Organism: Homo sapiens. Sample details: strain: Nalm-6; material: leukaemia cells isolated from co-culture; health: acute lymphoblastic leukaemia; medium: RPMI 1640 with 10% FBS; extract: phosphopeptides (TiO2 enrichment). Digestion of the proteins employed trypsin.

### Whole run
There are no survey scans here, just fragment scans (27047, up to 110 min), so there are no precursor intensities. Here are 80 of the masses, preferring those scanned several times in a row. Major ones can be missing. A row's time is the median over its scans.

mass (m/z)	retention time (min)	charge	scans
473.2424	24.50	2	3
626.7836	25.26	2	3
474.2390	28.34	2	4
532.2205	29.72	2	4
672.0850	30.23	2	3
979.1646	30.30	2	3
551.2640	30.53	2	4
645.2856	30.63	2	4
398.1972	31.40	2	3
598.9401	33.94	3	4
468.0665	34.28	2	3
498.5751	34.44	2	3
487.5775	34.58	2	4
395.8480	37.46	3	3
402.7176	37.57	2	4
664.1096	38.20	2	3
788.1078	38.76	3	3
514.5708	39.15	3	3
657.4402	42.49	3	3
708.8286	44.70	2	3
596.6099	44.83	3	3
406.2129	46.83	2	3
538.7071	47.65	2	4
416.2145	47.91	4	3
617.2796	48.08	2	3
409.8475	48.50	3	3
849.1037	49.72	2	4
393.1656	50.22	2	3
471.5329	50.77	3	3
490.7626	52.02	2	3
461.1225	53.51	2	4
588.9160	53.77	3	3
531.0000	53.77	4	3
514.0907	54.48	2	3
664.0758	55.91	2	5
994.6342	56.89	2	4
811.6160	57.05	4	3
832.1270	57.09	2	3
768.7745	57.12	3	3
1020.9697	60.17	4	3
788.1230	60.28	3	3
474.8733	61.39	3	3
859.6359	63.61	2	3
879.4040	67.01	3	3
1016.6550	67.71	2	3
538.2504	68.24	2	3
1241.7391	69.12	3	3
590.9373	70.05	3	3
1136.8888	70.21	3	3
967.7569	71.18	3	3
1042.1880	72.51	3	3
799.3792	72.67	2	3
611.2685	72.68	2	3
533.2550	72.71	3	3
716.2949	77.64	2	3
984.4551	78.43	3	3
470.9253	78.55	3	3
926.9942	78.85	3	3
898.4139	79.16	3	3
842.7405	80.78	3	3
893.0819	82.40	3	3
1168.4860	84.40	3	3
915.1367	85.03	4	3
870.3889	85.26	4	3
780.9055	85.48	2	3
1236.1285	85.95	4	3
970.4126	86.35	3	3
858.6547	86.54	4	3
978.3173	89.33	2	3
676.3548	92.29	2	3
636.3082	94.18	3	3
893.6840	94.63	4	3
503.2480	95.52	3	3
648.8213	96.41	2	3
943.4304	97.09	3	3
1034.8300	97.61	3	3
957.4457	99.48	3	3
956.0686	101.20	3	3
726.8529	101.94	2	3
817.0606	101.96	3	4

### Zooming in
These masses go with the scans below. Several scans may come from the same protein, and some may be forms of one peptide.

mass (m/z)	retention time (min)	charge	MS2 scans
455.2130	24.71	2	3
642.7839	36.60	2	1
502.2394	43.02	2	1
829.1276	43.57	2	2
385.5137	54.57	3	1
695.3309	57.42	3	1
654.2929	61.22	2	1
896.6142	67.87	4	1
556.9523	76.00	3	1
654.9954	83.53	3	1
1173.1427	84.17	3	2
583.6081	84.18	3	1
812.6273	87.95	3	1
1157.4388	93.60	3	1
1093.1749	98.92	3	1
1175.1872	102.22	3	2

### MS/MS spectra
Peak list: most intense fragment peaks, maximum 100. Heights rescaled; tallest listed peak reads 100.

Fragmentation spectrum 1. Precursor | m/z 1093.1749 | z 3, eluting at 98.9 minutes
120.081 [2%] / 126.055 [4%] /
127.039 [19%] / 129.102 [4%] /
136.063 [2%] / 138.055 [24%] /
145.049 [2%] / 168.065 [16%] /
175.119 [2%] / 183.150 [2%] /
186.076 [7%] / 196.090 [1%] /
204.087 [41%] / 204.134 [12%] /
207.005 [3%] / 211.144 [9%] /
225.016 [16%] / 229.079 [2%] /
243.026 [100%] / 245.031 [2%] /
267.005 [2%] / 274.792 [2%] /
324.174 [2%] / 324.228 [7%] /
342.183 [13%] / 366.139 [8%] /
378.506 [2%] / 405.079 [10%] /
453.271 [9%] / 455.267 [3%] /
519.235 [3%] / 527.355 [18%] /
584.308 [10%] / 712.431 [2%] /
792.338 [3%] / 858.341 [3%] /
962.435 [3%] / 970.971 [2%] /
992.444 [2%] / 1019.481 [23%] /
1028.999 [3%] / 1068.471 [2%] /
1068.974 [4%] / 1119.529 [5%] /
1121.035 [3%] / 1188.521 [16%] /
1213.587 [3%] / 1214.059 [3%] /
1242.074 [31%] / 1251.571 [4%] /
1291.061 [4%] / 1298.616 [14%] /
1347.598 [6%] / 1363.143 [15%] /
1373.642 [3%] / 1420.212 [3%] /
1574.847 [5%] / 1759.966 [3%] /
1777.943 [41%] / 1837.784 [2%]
Candidates:
1) MPLLELGGETTPPLSTERS(ph)PEAVGSEC(cam)PSR	medium
2) MPLLELGGETTPPLS(ph)TERSPEAVGSEC(cam)PSR	very low
3) MPLLELGGETTPPLST(ph)ERSPEAVGSEC(cam)PSR	very low
The peaks do not settle the modification site.
Peak assignments (top candidate): 175.119 is y1+, 324.174 is b3-H2O+, 324.228 is PLL internal, 342.183 is b3+, 453.271 is PLLE internal, 455.267 is b4+, 519.235 is y4+, 584.308 is b5+, 792.338 is y7+, 962.435 is y9+, 1019.481 is y19-H3PO4++, 1068.471 is y19++, 1068.974 is y19++ M+1, 1188.521 is y11+, 1242.074 is y24-H3PO4++, 1291.061 is y24++, 1298.616 is y25-H3PO4++, 1347.598 is y25++, 1363.143 is y26-H3PO4++

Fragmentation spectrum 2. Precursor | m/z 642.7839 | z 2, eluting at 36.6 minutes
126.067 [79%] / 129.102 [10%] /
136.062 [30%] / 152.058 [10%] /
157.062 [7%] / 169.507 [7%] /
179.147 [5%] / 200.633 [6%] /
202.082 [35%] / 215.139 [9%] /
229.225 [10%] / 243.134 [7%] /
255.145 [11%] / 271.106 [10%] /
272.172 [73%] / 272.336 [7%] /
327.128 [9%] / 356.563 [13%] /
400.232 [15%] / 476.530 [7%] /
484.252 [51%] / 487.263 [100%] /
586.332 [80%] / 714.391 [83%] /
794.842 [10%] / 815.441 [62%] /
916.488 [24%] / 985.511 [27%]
Candidates:
1) SNS(ph)TTQVSQPR	high
Peak assignments: 202.082 is b2+, 255.145 is y2-NH3+, 271.106 is b3-H3PO4+, 272.172 is y2+, 400.232 is y3+, 487.263 is y4+, 586.332 is y5+, 714.391 is y6+, 815.441 is y7+, 916.488 is y8+, 985.511 is y9-H3PO4+

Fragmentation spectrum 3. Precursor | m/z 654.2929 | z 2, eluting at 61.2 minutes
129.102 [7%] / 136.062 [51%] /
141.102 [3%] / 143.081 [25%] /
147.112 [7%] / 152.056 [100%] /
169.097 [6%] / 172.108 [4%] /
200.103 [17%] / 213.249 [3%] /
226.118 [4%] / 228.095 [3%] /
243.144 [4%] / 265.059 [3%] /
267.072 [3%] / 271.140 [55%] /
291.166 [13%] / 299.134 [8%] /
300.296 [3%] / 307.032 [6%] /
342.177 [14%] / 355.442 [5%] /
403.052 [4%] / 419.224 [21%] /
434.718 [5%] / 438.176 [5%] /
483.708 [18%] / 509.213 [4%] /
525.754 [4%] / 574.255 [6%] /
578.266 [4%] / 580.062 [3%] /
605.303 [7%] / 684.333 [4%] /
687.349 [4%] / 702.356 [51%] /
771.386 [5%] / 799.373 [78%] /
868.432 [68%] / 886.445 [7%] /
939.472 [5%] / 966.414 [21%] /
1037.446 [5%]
Candidates:
1) AAQAPS(ph)PWGASGK	high
Peak assignments: 129.102 is y1-H2O+, 141.102 is AP-CO internal, 143.081 is b2+, 147.112 is y1+, 169.097 is AP internal, 172.108 is AQ-CO internal, 200.103 is AQ internal, 243.144 is a3+, 265.059 is PS(ph) internal, 271.140 is b3+, 291.166 is y3+, 342.177 is b4+, 419.224 is y5+, 434.718 is y9-H3PO4++, 483.708 is y9++, 574.255 is y11-H2O++, 605.303 is y6+, 702.356 is y7+, 868.432 is y9-H3PO4+, 939.472 is y10-H3PO4+, 966.414 is y9+, 1037.446 is y10+

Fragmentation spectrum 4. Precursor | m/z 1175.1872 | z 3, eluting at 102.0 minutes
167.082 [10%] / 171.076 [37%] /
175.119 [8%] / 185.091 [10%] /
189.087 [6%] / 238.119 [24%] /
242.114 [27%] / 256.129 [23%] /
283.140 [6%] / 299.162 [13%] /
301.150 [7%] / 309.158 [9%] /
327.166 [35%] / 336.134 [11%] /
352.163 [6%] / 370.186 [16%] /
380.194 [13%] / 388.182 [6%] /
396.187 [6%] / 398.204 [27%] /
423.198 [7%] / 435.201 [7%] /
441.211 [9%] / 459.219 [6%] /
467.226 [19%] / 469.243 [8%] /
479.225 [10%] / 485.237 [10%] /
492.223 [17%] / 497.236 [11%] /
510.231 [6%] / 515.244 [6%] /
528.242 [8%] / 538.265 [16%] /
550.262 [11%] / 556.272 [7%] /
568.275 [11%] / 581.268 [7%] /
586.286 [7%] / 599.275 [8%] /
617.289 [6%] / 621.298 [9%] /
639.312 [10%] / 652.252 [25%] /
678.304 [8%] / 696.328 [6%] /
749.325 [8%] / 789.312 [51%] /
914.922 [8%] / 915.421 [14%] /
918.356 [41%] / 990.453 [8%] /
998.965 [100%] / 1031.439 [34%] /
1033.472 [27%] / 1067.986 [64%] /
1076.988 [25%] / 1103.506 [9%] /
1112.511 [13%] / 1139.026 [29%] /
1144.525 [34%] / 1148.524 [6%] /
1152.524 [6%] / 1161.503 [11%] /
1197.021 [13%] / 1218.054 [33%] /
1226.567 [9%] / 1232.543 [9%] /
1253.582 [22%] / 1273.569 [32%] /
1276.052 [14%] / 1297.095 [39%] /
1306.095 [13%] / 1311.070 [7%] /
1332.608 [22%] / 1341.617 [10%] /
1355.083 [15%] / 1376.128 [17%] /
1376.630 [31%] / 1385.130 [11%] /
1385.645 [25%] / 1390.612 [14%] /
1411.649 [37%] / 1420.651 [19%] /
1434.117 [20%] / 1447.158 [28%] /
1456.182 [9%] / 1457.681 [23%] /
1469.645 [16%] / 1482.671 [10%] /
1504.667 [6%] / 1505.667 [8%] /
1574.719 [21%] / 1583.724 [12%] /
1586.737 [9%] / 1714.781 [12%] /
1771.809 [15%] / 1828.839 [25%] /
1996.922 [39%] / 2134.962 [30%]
Candidates:
1) IS(ph)NGREPRAPDSGLPSGGGGRPGC(cam)AYPGS(ph)PGPGAR isolated at M+2	very low
2) GRGFGGANHGGYMNAGAGYGSYGYGGNSATAGYTGFV	very low
3) IS(ph)NGREPRAPDSGLPSGGGGRPGC(cam)AY(ph)PGSPGPGAR isolated at M+2	very low
Peak assignments (top candidate): 175.119 is y1+, 914.922 is b18++, 915.421 is b18++ M+1, 990.453 is b8+, 1273.569 is b11+, 1714.781 is b16+, 1771.809 is b17+, 1828.839 is b18+

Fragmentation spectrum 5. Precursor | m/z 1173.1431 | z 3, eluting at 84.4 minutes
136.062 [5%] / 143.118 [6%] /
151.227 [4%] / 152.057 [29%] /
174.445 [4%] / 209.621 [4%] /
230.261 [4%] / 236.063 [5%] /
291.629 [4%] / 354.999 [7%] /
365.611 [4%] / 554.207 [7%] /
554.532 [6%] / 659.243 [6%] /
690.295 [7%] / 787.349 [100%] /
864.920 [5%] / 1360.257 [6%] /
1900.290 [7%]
Candidates:
1) AVSDWIDEQEKGSSEQAES(ph)DNMDVPPEDDSK	very low
2) AVSDWIDEQEKGSS(ph)EQAESDNMDVPPEDDSK	very low
3) AVSDWIDEQEKGS(ph)SEQAESDNMDVPPEDDSK	very low
4) AVS(ph)DWIDEQEKGSSEQAESDNMDVPPEDDSK	very low
The peaks do not settle the modification site.
Peak assignments (top candidate): 143.118 is a2+, 554.207 is PPEDD internal, 690.295 is y6+, 787.349 is b7+

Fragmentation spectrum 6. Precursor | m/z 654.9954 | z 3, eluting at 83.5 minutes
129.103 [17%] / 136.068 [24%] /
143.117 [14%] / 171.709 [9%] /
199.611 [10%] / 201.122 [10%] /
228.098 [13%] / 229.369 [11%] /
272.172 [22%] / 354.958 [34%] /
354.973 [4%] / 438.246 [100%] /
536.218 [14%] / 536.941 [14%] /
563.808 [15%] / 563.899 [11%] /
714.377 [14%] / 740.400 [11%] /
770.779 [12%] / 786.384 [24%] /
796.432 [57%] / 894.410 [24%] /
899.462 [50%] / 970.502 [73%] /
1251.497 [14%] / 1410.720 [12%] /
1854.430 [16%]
Candidates:
1) KGEMPVSGLAVGSTLPS(ph)PR	fairly high
Peak assignments: 272.172 is y2+, 438.246 is y4-H3PO4+, 536.218 is y4+, 563.808 is b12++, 714.377 is b15++, 786.384 is b8+, 796.432 is y8-H3PO4+, 894.410 is y8+, 899.462 is b9+, 970.502 is b10+, 1410.720 is b15-NH3+

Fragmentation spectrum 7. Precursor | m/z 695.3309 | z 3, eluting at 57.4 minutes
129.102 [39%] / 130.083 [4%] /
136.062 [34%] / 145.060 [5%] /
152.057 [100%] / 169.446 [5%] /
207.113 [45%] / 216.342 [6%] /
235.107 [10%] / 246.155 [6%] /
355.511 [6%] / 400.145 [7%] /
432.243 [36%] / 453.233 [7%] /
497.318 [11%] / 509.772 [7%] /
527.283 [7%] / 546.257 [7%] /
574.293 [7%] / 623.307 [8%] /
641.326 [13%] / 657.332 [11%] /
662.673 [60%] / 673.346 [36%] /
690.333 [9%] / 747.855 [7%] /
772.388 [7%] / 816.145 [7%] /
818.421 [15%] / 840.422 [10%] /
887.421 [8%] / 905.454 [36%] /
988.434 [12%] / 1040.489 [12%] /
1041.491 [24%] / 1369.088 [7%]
Candidates:
1) NS(ph)SEKLPTELSKEEPSTK	low
2) NSS(ph)EKLPTELSKEEPSTK	very low
The peaks do not settle the modification site.
Peak assignments (top candidate): 129.102 is y1-H2O+, 400.145 is b4-H3PO4+, 432.243 is y4+, 453.233 is y8++, 509.772 is y9++, 574.293 is y10++, 641.326 is b6-H3PO4+, 662.673 is parent-H3PO4+++, 673.346 is y12++, 690.333 is y6+, 818.421 is y7+, 905.454 is y8+

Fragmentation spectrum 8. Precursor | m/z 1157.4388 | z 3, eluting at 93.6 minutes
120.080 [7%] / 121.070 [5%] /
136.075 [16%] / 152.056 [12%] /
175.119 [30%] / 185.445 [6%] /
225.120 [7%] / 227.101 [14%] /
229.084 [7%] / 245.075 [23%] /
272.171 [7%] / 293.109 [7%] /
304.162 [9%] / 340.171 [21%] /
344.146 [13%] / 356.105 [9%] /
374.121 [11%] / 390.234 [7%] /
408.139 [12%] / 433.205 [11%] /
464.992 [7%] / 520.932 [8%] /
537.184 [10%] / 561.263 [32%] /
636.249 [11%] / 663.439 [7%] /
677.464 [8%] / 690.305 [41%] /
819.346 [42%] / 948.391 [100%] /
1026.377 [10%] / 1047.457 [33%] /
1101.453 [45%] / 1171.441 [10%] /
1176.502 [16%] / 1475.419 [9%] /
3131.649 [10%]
Candidates:
1) YEDEVFGDSEPELDEES(ph)EDEVEEEQEER	high
Peak assignments: 120.080 is imm. F, 136.075 is imm. Y, 175.119 is y1+, 227.101 is EP internal, 245.075 is ED internal, 293.109 is b2+, 304.162 is y2+, 344.146 is DEV internal, 374.121 is EDE internal, 408.139 is b3+, 433.205 is y3+, 537.184 is b4+, 561.263 is y4+, 636.249 is b5+, 690.305 is y5+, 819.346 is y6+, 948.391 is y7+, 1047.457 is y8+, 1101.453 is y18-H3PO4++, 1171.441 is b10+, 1176.502 is y9+

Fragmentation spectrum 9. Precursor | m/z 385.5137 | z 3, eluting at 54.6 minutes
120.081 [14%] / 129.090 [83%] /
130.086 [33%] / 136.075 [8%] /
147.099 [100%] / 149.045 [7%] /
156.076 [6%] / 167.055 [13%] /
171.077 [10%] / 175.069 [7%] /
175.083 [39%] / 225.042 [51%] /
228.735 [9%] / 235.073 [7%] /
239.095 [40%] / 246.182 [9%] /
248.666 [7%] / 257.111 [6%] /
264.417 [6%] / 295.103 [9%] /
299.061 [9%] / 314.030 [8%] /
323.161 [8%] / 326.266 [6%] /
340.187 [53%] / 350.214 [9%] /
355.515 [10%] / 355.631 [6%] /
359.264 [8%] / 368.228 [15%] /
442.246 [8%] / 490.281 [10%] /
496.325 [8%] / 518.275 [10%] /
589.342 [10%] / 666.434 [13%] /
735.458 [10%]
Candidates:
1) SSM(ox)S(ph)GLHLVK	fairly high
Peak assignments: 130.086 is y1-NH3+, 175.069 is b2+, 246.182 is y2+, 248.666 is y4++, 359.264 is y3+, 368.228 is y7-H3PO4++, 496.325 is y4+, 666.434 is y6+, 735.458 is y7-H3PO4+

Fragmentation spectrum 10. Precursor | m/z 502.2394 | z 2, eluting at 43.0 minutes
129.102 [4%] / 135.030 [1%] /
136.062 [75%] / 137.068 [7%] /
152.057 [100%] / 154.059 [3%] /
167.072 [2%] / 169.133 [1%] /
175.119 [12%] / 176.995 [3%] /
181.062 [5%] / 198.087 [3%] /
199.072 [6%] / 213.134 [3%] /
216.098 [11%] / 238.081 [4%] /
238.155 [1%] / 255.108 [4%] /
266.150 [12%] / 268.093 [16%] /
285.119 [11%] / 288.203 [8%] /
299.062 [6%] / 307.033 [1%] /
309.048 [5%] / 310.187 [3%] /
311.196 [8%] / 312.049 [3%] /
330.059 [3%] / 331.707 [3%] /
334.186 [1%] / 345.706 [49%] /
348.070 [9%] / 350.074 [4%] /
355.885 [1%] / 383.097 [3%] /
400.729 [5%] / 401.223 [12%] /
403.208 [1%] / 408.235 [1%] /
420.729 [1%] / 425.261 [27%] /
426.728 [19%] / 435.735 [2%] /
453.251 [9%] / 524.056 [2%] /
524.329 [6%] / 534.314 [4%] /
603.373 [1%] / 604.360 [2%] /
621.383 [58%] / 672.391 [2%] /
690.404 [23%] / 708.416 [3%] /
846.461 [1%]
Candidates:
1) SQS(ph)PVHLR	high
Peak assignments: 175.119 is y1+, 198.087 is b2-H2O+, 199.072 is b2-NH3+, 216.098 is b2+, 285.119 is b3-H3PO4+, 288.203 is y2+, 311.196 is y5++, 334.186 is PVH internal, 345.706 is y6-H3PO4++, 383.097 is b3+, 408.235 is y3-NH3+, 425.261 is y3+, 453.251 is parent-H3PO4++, 524.329 is y4+, 604.360 is y5-NH3+, 621.383 is y5+, 690.404 is y6-H3PO4+

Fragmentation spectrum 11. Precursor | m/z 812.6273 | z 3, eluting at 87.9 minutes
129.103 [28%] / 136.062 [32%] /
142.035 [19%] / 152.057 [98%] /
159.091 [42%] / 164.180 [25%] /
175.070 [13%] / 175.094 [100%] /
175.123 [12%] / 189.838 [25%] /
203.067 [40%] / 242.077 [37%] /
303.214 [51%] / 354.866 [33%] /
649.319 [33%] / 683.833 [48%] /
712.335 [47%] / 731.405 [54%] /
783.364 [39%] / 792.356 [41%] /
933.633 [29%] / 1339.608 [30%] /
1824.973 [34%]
Candidates:
1) DS(ph)GNWDTS(ph)GSELS(ph)EGELEKR	very low
2) DS(ph)GNWDTS(ph)GS(ph)ELSEGELEKR	very low
3) DS(ph)GNWDTSGS(ph)ELS(ph)EGELEKR	very low
4) DSGNWDTS(ph)GS(ph)ELS(ph)EGELEKR	very low
The peaks do not settle the modification site.
Peak assignments (top candidate): 159.091 is imm. W, 242.077 is b3-H3PO4+, 303.214 is y2+, 731.405 is y6+, 792.356 is y14-H3PO4++

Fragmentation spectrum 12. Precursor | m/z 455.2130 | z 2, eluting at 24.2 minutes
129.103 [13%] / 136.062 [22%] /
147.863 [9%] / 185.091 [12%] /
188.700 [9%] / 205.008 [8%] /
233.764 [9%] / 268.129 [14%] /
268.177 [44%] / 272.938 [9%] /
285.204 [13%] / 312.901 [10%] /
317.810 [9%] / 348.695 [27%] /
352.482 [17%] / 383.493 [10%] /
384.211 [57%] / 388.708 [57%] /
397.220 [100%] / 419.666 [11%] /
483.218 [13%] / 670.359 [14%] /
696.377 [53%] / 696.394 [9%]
Candidates:
1) KRPGSTS(ph)P	medium
2) KRPGST(ph)SP	very low
3) KRPGS(ph)TSP	very low
The peaks do not settle the modification site.
Peak assignments (top candidate): 185.091 is y2-H3PO4+, 268.177 is b2-NH3+, 285.204 is b2+, 348.695 is b7-H3PO4++, 696.377 is b7-H3PO4+

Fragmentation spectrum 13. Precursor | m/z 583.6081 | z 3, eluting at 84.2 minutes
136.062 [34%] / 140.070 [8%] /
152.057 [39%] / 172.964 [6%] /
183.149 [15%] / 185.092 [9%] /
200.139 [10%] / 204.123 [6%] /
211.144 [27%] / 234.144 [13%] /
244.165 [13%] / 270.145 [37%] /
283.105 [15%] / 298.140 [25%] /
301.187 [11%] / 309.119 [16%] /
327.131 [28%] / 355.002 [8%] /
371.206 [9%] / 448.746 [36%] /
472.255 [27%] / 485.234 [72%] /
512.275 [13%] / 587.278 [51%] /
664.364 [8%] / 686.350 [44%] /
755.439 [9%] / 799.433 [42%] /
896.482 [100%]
Candidates:
1) ETNLDS(ph)LPLVDTHSK	low
2) ET(ph)NLDSLPLVDTHSK	low
The peaks do not settle the modification site.
Peak assignments (top candidate): 183.149 is LP-CO internal, 211.144 is LP internal, 234.144 is y2+, 327.131 is b3-H2O+, 371.206 is y3+, 448.746 is y8++, 472.255 is y4+, 587.278 is y5+, 686.350 is y6+, 799.433 is y7+, 896.482 is y8+

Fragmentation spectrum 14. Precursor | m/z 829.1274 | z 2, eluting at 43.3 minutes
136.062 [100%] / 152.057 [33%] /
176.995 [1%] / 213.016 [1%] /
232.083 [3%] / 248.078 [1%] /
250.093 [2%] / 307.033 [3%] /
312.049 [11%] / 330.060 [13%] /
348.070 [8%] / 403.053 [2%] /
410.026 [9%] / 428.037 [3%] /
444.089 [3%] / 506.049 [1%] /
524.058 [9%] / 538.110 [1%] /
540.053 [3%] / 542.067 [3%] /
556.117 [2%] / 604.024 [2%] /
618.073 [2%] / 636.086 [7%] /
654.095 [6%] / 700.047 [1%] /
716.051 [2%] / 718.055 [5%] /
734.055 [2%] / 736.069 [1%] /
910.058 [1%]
Candidates: unknown

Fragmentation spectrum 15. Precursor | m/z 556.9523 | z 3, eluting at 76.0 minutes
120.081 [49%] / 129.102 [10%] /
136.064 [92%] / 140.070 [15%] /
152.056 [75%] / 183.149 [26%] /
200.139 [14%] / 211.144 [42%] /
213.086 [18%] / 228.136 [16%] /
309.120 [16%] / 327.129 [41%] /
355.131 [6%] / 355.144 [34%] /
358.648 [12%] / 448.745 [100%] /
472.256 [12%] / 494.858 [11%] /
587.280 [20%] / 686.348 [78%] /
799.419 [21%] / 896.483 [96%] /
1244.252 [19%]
Candidates:
1) ETNLDSLPLVDTHSK	fairly high
Peak assignments: 129.102 is y1-H2O+, 183.149 is LP-CO internal, 200.139 is NL-CO internal, 211.144 is LP internal, 213.086 is b2-H2O+, 228.136 is NL internal, 327.129 is b3-H2O+, 448.745 is y8++, 472.256 is y4+, 587.280 is y5+, 686.348 is y6+, 896.483 is y8+

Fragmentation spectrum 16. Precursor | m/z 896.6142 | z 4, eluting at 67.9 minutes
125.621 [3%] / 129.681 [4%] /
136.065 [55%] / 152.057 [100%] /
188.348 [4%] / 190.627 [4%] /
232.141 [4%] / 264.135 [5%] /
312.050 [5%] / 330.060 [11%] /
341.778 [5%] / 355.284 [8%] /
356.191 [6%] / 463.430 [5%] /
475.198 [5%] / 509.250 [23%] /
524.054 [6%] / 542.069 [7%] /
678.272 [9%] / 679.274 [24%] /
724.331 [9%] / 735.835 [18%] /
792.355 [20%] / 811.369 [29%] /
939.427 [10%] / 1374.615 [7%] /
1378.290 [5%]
Candidates:
1) QGGYSQSNYNS(ph)PGSGQNYSGPPSSYQSSQGGYGR	very low
2) QGGYSQSNY(ph)NSPGSGQNYSGPPSSYQSSQGGYGR	very low
3) QGGYSQSNYNSPGSGQNY(ph)SGPPSSYQSSQGGYGR	very low
4) QGGYS(ph)QSNYNSPGSGQNYSGPPSSYQSSQGGYGR	very low
The peaks do not settle the modification site.
Peak assignments (top candidate): 232.141 is y2+, 475.198 is b5-H2O+, 509.250 is y5+, 724.331 is y7+, 735.835 is y14++, 811.369 is y8+, 939.427 is y9+

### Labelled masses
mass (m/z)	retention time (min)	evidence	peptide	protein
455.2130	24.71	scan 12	KRPGSTS(ph)P (site uncertain)	WDR74
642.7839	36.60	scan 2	SNS(ph)TTQVSQPR	CEP131
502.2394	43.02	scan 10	SQS(ph)PVHLR	SPEN
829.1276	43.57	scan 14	not assigned	-
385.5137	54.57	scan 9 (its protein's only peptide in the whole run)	SSM(ox)S(ph)GLHLVK	ACACA (rests on one peptide)
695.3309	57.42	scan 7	NS(ph)SEKLPTELSKEEPSTK (site uncertain)	COIL
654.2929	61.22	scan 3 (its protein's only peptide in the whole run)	AAQAPS(ph)PWGASGK	AFF3 (rests on one peptide)
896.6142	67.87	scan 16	QGGYSQSNYNS(ph)PGSGQNYSGPPSSYQSSQGGYGR (only a guess)	ILF3, if the peptide is right
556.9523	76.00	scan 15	ETNLDSLPLVDTHSK	VIM
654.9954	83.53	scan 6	KGEMPVSGLAVGSTLPS(ph)PR	a variant or close relative of GON4L
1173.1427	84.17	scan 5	AVSDWIDEQEKGSSEQAES(ph)DNMDVPPEDDSK (only a guess)	ILF3, if the peptide is right
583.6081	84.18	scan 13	ETNLDS(ph)LPLVDTHSK (site uncertain)	VIM
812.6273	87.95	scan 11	DS(ph)GNWDTS(ph)GSELS(ph)EGELEKR (only a guess)	PRPF40A, if the peptide is right
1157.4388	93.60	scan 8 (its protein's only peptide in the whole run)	YEDEVFGDSEPELDEES(ph)EDEVEEEQEER	G3BP2 (rests on one peptide)
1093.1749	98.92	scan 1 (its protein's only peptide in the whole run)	MPLLELGGETTPPLSTERS(ph)PEAVGSEC(cam)PSR (site uncertain)	CRYBG1 (rests on one peptide)
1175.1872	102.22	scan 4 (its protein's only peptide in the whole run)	IS(ph)NGREPRAPDSGLPSGGGGRPGC(cam)AYPGS(ph)PGPGAR isolated at M+2 (only a guess)	FBXO46, if the peptide is right (rests on one peptide)